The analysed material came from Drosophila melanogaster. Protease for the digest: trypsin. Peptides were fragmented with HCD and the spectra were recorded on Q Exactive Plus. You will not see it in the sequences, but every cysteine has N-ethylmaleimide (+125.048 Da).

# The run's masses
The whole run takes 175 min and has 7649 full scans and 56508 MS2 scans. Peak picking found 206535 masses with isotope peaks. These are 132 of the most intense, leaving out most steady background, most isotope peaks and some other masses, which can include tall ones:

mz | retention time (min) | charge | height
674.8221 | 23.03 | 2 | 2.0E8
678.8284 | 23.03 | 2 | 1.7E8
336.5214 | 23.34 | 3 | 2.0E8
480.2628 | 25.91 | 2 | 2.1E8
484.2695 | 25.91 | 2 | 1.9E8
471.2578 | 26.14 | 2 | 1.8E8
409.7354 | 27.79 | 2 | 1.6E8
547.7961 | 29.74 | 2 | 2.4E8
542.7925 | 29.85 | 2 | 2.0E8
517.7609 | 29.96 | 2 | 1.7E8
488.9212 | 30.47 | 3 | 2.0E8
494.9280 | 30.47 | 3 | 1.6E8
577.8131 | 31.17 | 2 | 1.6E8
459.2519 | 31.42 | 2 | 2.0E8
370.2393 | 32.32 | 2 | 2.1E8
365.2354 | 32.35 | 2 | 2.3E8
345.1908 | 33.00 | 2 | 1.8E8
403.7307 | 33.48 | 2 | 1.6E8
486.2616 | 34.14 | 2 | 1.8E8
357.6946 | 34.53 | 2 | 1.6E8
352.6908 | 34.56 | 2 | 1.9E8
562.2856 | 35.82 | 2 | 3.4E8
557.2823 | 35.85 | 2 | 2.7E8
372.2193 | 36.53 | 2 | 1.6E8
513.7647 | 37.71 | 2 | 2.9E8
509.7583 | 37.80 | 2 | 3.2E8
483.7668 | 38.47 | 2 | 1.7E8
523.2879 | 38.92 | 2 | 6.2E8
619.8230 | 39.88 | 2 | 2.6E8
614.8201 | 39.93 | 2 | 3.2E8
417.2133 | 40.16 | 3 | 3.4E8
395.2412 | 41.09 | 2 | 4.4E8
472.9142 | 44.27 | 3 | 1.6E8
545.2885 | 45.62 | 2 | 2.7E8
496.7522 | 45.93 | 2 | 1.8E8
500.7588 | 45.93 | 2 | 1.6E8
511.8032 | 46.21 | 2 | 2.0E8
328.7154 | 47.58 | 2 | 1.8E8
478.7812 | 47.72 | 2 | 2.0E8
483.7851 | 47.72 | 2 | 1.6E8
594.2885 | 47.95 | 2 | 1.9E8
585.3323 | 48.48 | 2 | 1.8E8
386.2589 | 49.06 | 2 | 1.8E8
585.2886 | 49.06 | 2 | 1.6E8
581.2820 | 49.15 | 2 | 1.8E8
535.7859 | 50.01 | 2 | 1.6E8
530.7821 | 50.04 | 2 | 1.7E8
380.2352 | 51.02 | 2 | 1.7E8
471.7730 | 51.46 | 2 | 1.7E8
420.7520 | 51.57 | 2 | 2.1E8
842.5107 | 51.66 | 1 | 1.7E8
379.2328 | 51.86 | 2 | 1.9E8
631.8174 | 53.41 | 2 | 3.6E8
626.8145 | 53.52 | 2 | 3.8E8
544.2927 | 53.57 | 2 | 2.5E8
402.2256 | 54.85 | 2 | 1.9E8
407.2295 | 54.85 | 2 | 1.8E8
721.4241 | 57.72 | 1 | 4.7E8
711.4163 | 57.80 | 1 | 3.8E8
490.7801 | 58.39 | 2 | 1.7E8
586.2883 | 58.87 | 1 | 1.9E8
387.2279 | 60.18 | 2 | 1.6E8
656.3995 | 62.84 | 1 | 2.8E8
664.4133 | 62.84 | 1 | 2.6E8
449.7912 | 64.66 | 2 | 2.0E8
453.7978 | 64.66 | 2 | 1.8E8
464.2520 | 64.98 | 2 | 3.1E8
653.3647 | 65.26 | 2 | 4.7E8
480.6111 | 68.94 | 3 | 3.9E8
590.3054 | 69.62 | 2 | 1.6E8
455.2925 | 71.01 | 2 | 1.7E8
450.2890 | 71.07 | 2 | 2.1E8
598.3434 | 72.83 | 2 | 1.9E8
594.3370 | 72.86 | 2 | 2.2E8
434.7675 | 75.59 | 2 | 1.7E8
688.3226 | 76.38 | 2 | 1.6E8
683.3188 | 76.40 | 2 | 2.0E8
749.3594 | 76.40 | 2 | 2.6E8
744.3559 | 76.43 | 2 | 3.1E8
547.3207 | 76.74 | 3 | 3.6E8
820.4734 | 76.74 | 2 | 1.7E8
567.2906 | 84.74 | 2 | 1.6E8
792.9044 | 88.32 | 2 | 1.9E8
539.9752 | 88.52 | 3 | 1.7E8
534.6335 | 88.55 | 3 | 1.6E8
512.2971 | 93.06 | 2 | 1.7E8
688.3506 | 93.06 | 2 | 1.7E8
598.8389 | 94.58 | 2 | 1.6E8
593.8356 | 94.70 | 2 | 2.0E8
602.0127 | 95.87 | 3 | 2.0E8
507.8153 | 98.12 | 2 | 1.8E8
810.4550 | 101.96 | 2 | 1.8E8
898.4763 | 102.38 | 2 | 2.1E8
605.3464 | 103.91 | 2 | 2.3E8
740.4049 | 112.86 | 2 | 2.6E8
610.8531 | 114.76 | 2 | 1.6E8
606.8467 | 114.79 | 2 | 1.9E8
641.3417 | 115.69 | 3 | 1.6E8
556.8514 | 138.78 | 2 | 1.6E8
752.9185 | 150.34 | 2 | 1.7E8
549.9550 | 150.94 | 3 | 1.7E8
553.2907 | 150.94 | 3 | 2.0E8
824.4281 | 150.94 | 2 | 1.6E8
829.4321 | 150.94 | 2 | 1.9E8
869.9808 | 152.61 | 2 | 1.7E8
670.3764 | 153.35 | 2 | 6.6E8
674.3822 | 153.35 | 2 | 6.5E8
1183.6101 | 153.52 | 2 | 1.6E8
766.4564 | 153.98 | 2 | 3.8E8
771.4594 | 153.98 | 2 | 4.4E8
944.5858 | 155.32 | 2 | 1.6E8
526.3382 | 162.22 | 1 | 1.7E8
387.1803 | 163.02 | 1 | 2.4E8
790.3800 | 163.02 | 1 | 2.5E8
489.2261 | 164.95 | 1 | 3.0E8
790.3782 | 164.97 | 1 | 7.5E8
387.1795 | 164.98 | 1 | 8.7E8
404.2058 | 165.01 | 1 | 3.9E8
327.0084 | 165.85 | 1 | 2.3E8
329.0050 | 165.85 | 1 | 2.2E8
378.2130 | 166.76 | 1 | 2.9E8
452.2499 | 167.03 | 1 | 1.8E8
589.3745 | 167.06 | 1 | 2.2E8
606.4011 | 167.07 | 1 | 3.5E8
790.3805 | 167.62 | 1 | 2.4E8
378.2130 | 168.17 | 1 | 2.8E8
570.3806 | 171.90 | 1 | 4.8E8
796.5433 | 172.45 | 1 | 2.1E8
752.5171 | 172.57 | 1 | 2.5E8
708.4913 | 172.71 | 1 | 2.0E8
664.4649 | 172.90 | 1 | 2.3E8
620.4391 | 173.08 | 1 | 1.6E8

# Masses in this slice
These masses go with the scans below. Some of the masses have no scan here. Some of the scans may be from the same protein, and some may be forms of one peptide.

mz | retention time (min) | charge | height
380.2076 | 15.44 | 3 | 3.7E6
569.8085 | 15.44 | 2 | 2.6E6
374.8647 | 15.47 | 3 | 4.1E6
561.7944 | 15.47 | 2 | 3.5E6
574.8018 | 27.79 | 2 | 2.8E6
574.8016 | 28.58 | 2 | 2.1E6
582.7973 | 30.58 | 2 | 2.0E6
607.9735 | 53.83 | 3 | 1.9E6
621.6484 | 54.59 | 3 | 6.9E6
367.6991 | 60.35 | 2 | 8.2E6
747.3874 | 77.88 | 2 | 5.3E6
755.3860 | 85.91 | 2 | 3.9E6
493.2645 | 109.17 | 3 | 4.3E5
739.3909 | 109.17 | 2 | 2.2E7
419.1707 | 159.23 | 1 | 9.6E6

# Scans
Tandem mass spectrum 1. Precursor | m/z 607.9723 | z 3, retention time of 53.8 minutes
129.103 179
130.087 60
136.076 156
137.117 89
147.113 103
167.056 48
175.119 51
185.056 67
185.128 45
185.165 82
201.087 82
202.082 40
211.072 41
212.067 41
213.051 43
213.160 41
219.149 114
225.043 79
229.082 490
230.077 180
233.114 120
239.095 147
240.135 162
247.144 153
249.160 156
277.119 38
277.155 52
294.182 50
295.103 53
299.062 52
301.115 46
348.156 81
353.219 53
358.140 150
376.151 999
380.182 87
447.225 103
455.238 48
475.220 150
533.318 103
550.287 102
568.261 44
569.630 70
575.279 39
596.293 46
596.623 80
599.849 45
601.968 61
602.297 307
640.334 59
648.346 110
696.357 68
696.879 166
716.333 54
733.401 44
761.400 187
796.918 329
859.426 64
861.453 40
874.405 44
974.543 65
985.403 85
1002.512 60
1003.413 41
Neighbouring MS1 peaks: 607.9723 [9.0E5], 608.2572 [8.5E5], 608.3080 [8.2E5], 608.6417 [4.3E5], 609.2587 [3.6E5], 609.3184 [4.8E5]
What it could be:
  DNAEIRVDNVKEYQ(deam)K: 95%
Fragment annotation: y1-H2O at 129.103, y1-NH3 at 130.087, imm(Y) at 136.076, y1 at 147.113, a2 at 202.082, b2-H2O at 212.067, b2-NH3 at 213.051, b2 at 230.077, b3 at 301.115, y7++ at 455.238, y4 at 568.261, y14+++ at 569.630, precursor-H2O+++ at 601.968, precursor-NH3+++ at 602.297, y10++ at 640.334, y5 at 696.357, y11++ at 696.879, y12++ at 761.400, y13++ at 796.918

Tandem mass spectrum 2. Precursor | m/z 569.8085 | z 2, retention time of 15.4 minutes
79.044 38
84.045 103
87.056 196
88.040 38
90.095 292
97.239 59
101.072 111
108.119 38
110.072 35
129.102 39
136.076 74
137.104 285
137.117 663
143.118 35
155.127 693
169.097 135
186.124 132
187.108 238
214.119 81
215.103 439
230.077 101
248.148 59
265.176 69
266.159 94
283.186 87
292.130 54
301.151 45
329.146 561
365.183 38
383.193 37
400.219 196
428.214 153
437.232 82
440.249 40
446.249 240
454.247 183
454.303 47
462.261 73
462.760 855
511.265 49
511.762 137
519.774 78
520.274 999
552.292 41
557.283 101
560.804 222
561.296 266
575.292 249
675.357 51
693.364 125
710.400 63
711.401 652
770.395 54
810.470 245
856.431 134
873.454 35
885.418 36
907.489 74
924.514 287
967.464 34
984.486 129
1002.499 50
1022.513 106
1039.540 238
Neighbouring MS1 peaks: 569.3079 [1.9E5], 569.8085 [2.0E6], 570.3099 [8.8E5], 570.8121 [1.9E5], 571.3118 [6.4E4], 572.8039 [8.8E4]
What it could be:
  VDNVK(+8)EYQK(+8): 99%
Fragment annotation: imm(E-H2O) at 84.045, imm(N) at 87.056, imm(D) at 88.040, imm(Q) at 101.072, imm(Y) at 136.076, y1-H2O at 137.117, y1 at 155.127, int NV-CO at 186.124, a2 at 187.108, int NV at 214.119, b2 at 215.103, int DN at 230.077, y2-H2O at 265.176, y2-NH3 at 266.159, y2 at 283.186, int YQ at 292.130, a3 at 301.151, b3 at 329.146, a4 at 400.219, b4 at 428.214, y3 at 446.249, y7-NH3++ at 454.247, y7++ at 462.760, y8-H2O++ at 511.265, y8-NH3++ at 511.762, y8++ at 520.274, y4-H2O at 557.283, precursor-H2O++ at 560.804, precursor-NH3++ at 561.296, y4 at 575.292, b6-H2O at 675.357, b6 at 693.364, y5 at 711.401, y6 at 810.470, b7 at 856.431, y7-NH3 at 907.489, y7 at 924.514, b8-NH3 at 967.464, b8 at 984.486, y8-NH3 at 1022.513, y8 at 1039.540

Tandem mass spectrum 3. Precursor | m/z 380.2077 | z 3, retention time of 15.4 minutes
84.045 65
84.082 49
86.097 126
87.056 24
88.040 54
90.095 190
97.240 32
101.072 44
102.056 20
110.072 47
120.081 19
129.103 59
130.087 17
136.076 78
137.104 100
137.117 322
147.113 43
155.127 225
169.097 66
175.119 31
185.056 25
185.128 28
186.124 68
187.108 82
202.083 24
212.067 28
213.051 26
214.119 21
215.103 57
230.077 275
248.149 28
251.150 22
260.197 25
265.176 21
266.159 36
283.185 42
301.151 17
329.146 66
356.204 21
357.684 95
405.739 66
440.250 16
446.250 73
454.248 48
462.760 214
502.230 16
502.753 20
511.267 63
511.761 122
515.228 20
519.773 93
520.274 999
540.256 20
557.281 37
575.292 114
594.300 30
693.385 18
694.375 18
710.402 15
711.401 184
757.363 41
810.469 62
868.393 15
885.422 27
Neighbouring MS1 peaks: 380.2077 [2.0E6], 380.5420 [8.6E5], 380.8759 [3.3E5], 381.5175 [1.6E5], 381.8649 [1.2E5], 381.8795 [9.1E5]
Same neutral mass as scan 2, at another charge and at about the same time. Recurring here: scan 2's y1, y2, y3, y4, y5, y6, y7++ and y8++.
What it could be:
  VDNVK(+8)EYQK(+8): 99%
Fragment annotation: imm(E-H2O) at 84.045, imm(N) at 87.056, imm(D) at 88.040, imm(Q) at 101.072, imm(E) at 102.056, imm(Y) at 136.076, y1-H2O at 137.117, y1 at 155.127, int NV-CO at 186.124, a2 at 187.108, int DN-CO at 202.083, int NV at 214.119, b2 at 215.103, int DN at 230.077, y2-H2O at 265.176, y2-NH3 at 266.159, y2 at 283.185, a3 at 301.151, b3 at 329.146, y5++ at 356.204, y6++ at 405.739, y3 at 446.250, y7-NH3++ at 454.248, y7++ at 462.760, y8-H2O++ at 511.267, y8-NH3++ at 511.761, y8++ at 520.274, y4-H2O at 557.281, y4 at 575.292, y5-H2O at 693.385, y5-NH3 at 694.375, y5 at 711.401, y6 at 810.469

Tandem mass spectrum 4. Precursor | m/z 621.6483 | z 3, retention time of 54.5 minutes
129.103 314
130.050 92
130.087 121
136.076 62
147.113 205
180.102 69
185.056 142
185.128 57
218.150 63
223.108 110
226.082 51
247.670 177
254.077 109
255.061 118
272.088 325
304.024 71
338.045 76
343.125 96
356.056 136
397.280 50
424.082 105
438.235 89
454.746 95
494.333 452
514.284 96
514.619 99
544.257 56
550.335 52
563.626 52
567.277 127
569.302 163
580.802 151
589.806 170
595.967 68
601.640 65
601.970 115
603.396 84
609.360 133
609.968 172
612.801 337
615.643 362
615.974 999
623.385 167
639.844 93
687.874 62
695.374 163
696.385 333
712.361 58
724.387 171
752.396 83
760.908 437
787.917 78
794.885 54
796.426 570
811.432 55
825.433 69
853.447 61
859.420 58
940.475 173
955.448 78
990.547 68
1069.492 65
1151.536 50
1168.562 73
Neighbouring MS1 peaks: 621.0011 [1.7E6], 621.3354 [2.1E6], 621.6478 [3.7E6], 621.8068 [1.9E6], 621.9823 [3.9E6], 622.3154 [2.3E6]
What it could be:
  (ac)-DNAEIRVDNVKEYQK: 50%
Fragment annotation: y1-H2O at 129.103, a1 at 130.050, y1-NH3 at 130.087, imm(Y) at 136.076, y1 at 147.113, b2-H2O at 254.077, b2-NH3 at 255.061, b2 at 272.088, b3 at 343.125, y3 at 438.235, y7++ at 454.746, y4 at 567.277, y14+++ at 569.302, precursor-H2O+++ at 615.643, precursor-NH3+++ at 615.974, y10++ at 639.844, y11-NH3++ at 687.874, y5 at 695.374, y11++ at 696.385, y12-NH3++ at 752.396, y12++ at 760.908, y13-NH3++ at 787.917, b13++ at 794.885, y13++ at 796.426, y14++ at 853.447, b8 at 955.448, b9 at 1069.492, b10-NH3 at 1151.536, b10 at 1168.562

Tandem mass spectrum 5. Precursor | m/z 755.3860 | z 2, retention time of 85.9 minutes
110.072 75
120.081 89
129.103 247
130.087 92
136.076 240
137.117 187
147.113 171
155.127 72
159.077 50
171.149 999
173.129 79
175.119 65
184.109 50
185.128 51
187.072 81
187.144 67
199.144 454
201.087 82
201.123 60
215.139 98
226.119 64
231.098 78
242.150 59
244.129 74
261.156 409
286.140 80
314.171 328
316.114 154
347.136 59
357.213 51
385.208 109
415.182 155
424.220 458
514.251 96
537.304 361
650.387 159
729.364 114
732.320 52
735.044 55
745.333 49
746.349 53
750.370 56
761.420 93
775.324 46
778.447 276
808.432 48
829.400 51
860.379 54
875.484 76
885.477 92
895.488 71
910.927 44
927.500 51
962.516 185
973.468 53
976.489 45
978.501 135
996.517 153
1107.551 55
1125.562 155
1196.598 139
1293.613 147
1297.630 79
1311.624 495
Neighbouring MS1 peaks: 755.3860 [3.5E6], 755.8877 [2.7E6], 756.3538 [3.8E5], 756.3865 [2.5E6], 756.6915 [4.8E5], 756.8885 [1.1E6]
What it could be:
  VVDAEW(diox)QILYNK: 90%
Fragment annotation: y1-H2O at 129.103, y1-NH3 at 130.087, imm(Y) at 136.076, y1 at 147.113, int DA-CO at 159.077, a2 at 171.149, int DA at 187.072, b2 at 199.144, int AE at 201.087, int QI at 242.150, y2-NH3 at 244.129, y2 at 261.156, int VDA at 286.140, b3 at 314.171, int DAE at 316.114, int W(diox)Q at 347.136, a4 at 357.213, b4 at 385.208, int VDAE at 415.182, y3 at 424.220, b5 at 514.251, y4 at 537.304, y5 at 650.387, b6 at 732.320, y6-NH3 at 761.420, y6 at 778.447, b7 at 860.379, b8 at 973.468, y7 at 996.517, y8-H2O at 1107.551, y8 at 1125.562, y9 at 1196.598, y10-H2O at 1293.613, y10 at 1311.624

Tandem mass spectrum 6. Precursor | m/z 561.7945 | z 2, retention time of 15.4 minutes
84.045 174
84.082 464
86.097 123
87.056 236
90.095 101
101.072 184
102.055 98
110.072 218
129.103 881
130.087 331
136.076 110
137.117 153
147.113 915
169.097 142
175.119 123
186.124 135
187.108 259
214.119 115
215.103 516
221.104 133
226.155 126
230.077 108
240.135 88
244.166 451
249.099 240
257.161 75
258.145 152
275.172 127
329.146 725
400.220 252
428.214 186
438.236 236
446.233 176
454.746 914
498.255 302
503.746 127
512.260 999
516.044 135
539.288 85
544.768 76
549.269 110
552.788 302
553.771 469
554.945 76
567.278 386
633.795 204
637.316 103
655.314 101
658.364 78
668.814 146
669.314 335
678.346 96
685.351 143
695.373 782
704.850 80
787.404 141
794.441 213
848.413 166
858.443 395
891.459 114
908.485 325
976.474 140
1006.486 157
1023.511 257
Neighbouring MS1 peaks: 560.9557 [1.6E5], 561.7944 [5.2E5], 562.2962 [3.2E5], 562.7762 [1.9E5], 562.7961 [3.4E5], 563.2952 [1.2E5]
Compared with scan 3, the neutral mass is about 16.03 Da lighter. Recurring here: that scan's b2 and b3. Moved by the same mass, divided by the ion's charge: that scan's y5 to 695.373, y6 to 794.441, y7++ to 454.746, y8++ to 512.260.
What it could be:
  VDNVKEYQK: 99%
Fragment annotation: imm(E-H2O) at 84.045, imm(K-NH3) at 84.082, imm(N) at 87.056, imm(Q) at 101.072, imm(E) at 102.055, y1-H2O at 129.103, y1-NH3 at 130.087, imm(Y) at 136.076, y1 at 147.113, int NV-CO at 186.124, a2 at 187.108, int NV at 214.119, b2 at 215.103, int DN at 230.077, y2-H2O at 257.161, y2-NH3 at 258.145, y2 at 275.172, b3 at 329.146, a4 at 400.220, b4 at 428.214, y3 at 438.236, y7-NH3++ at 446.233, y7++ at 454.746, y8-NH3++ at 503.746, y8++ at 512.260, b5-NH3 at 539.288, y4-H2O at 549.269, precursor-H2O++ at 552.788, y4 at 567.278, y5-NH3 at 678.346, b6 at 685.351, y5 at 695.373, y6 at 794.441, b7 at 848.413, y7-NH3 at 891.459, y7 at 908.485, b8 at 976.474, y8-NH3 at 1006.486, y8 at 1023.511

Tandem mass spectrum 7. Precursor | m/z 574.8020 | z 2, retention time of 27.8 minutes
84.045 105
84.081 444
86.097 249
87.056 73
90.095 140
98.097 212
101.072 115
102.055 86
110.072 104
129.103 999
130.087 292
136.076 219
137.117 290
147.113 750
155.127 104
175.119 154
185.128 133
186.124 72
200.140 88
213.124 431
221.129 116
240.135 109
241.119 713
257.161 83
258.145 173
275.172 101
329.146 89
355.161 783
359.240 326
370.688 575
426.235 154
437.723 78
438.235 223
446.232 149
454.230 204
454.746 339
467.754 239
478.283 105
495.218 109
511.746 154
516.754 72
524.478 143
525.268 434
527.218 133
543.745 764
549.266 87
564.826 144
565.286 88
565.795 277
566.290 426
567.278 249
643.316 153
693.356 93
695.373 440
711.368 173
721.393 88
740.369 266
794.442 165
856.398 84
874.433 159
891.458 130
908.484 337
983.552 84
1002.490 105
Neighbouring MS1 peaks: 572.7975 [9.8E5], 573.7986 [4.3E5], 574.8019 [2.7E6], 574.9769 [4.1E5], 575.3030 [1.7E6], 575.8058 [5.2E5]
Against scan 6, the neutral mass is about 26.02 Da heavier. The peaks in common include scan 6's y1, y2, y3, y4, y5, y6, y7 and y7++. Moved by the same mass: scan 6's b2 to 241.119, b3 to 355.161, b4 to 454.230, b6 to 711.368, b7 to 874.433.
What it could be:
  (+26)-VDNVKEYQK: 70%
Fragment annotation: imm(E-H2O) at 84.045, imm(K-NH3) at 84.081, imm(N) at 87.056, a1 at 98.097, imm(Q) at 101.072, imm(E) at 102.055, y1-H2O at 129.103, y1-NH3 at 130.087, imm(Y) at 136.076, y1 at 147.113, a2 at 213.124, b2 at 241.119, y2-H2O at 257.161, y2-NH3 at 258.145, y2 at 275.172, int DNV at 329.146, b3 at 355.161, a4 at 426.235, b7++ at 437.723, y3 at 438.235, y7-NH3++ at 446.232, b4 at 454.230, y7++ at 454.746, y4-H2O at 549.266, precursor-H2O++ at 565.795, precursor-NH3++ at 566.290, y4 at 567.278, b6-H2O at 693.356, y5 at 695.373, b6 at 711.368, y6 at 794.442, b7 at 874.433, y7-NH3 at 891.458, y7 at 908.484, b8 at 1002.490

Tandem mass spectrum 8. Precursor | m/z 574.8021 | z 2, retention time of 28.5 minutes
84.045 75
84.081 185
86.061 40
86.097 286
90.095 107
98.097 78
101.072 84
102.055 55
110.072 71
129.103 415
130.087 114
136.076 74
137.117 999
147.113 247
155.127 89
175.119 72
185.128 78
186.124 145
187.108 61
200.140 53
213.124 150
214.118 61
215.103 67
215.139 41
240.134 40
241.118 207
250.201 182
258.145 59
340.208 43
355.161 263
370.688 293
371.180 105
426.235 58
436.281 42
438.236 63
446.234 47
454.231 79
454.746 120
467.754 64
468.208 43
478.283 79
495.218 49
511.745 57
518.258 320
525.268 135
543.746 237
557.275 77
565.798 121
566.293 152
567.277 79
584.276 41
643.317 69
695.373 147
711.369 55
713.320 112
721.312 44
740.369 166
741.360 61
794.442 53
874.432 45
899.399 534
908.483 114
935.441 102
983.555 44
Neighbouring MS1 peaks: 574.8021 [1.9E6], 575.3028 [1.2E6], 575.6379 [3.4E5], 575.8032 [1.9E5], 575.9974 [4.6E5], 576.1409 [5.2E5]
Against scan 6, this peptide measures about 26.02 Da heavier. Shared peaks include scan 6's y1, y3, y4, y5, y6, y7 and y7++. Shifted by that mass: scan 6's b2 to 241.118, b3 to 355.161, b4 to 454.231, b6 to 711.369, b7 to 874.432.
What it could be:
  (+26)-VDNVKEYQK: 55%
Fragment annotation: imm(E-H2O) at 84.045, imm(K-NH3) at 84.081, a1 at 98.097, imm(Q) at 101.072, imm(E) at 102.055, y1-H2O at 129.103, y1-NH3 at 130.087, imm(Y) at 136.076, y1 at 147.113, a2 at 213.124, b2 at 241.118, y2-NH3 at 258.145, b3 at 355.161, a4 at 426.235, y3 at 438.236, y7-NH3++ at 446.234, b4 at 454.231, y7++ at 454.746, precursor-H2O++ at 565.798, precursor-NH3++ at 566.293, y4 at 567.277, y5 at 695.373, b6 at 711.369, y6 at 794.442, b7 at 874.432, y7 at 908.483

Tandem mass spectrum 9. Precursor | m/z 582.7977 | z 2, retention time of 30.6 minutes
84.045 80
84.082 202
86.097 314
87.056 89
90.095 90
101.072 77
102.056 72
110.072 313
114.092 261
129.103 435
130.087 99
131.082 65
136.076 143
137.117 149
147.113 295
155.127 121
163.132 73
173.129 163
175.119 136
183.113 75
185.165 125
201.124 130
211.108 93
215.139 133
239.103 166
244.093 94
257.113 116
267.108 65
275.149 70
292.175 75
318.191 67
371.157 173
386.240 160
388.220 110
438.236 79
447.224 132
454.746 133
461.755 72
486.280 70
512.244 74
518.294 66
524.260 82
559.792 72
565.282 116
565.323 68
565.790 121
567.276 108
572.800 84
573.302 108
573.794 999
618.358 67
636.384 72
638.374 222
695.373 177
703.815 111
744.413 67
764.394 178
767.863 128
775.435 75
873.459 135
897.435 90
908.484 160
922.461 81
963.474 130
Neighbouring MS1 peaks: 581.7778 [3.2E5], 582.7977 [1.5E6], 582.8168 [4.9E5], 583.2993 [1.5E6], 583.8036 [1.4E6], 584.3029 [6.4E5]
Against scan 6, the neutral mass is about 42.01 Da heavier. Shared peaks include scan 6's y1, y3, y4, y5, y7 and y7++. Shifted by that mass: scan 6's b2 to 257.113, b3 to 371.157.
What it could be:
  (ac)-VDNVKEYQK: 85%
Fragment annotation: imm(E-H2O) at 84.045, imm(K-NH3) at 84.082, imm(N) at 87.056, imm(Q) at 101.072, imm(E) at 102.056, a1 at 114.092, y1-H2O at 129.103, y1-NH3 at 130.087, imm(Y) at 136.076, y1 at 147.113, b2-H2O at 239.103, b2 at 257.113, b3 at 371.157, y3 at 438.236, y7++ at 454.746, y4 at 567.276, precursor-H2O++ at 573.794, y5 at 695.373, y7 at 908.484

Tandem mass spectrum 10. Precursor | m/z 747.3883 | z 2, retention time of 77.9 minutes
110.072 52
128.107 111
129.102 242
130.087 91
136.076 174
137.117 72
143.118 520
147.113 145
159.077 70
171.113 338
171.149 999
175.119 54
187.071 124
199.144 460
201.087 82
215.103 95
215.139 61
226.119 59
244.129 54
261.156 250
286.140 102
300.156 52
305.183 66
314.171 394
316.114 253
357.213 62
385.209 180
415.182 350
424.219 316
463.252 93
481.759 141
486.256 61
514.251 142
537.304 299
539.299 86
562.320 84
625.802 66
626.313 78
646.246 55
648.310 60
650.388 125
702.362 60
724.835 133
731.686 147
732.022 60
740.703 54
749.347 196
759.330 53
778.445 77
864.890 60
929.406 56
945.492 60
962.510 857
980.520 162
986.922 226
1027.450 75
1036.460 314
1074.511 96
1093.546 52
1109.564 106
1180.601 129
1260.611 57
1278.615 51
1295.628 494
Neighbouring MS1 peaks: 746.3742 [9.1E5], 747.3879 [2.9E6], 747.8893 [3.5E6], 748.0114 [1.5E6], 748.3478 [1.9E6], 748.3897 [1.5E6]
Compared with scan 5, this peptide measures about 16.00 Da lighter. The peaks in common include that scan's b4, b5, y1, y2, y3, y4, y5 and y6. Shifted by that mass: that scan's y7 to 980.520, y8 to 1109.564, y9 to 1180.601, y10 to 1295.628.
What it could be:
  VVDAEW(ox)QILYNK: 90%
Fragment annotation: y1-H2O at 129.102, y1-NH3 at 130.087, imm(Y) at 136.076, y1 at 147.113, int DA-CO at 159.077, a2 at 171.149, int DA at 187.071, b2 at 199.144, int AE at 201.087, int VD at 215.103, y2-NH3 at 244.129, y2 at 261.156, int VDA at 286.140, b3 at 314.171, int DAE at 316.114, a4 at 357.213, b4 at 385.209, int VDAE at 415.182, y3 at 424.219, a5 at 486.256, b5 at 514.251, y4 at 537.304, y5 at 650.388, y6 at 778.445, y7 at 980.520, y8 at 1109.564, y9 at 1180.601, y10 at 1295.628

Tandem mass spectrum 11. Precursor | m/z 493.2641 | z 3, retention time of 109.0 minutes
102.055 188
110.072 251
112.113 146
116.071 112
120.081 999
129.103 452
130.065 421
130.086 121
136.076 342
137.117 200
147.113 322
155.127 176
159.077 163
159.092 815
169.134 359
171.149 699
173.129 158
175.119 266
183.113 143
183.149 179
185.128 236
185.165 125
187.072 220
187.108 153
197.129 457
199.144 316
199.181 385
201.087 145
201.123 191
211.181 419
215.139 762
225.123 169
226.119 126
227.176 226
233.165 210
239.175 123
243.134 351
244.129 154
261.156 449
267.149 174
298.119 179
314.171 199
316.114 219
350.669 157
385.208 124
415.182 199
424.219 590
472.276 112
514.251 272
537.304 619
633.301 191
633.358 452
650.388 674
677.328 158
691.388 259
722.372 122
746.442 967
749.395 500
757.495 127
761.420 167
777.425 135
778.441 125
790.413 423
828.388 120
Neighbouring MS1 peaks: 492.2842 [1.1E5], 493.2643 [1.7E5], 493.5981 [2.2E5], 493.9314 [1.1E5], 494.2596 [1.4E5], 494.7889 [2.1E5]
Relative to scan 10, this peptide measures about 15.99 Da lighter. The peaks in common include scan 10's b4, b5, y1, y2, y3, y4, y5 and y6.
What it could be:
  VVDAEWQILYNK: 99%
Fragment annotation: imm(E) at 102.055, y1-H2O at 129.103, y1-NH3 at 130.086, imm(Y) at 136.076, y1 at 147.113, imm(W) at 159.092, a2 at 171.149, b2 at 199.144, y2-NH3 at 244.129, y2 at 261.156, b3 at 314.171, int DAE at 316.114, b4 at 385.208, int VDAE at 415.182, y3 at 424.219, b5 at 514.251, y4 at 537.304, y5-NH3 at 633.358, y5 at 650.388, y6-NH3 at 761.420, y6 at 778.441, b7 at 828.388

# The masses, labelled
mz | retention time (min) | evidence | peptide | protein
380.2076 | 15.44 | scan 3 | VDNVK(+8)EYQK(+8) | CCT7
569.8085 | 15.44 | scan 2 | VDNVK(+8)EYQK(+8) | CCT7
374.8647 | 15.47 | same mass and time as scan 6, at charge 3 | VDNVKEYQK | CCT7
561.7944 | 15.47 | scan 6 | VDNVKEYQK | CCT7
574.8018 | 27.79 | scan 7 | (+26)-VDNVKEYQK (uncertain) | CCT7, if the peptide is right
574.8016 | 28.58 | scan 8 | (+26)-VDNVKEYQK (uncertain) | CCT7, if the peptide is right
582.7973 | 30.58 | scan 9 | (ac)-VDNVKEYQK | CCT7
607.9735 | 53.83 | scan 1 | DNAEIRVDNVKEYQ(deam)K | CCT7
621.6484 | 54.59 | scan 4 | (ac)-DNAEIRVDNVKEYQK (only a guess) | CCT7, if the peptide is right
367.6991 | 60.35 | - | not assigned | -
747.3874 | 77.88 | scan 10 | VVDAEW(ox)QILYNK | CCT7
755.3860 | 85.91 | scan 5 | VVDAEW(diox)QILYNK | CCT7
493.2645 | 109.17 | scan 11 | VVDAEWQILYNK | CCT7
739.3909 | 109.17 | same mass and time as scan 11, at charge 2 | VVDAEWQILYNK | CCT7
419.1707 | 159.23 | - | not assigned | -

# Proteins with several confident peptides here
- Scans 1, 2, 3, 5, 6, 9, 10 and 11: 3 peptides of T-complex protein 1 subunit eta (CCT7, Q9VHL2). These scans cover residues 250-276 of its 544 residues. Scans 4, 7 and 8 may belong here too.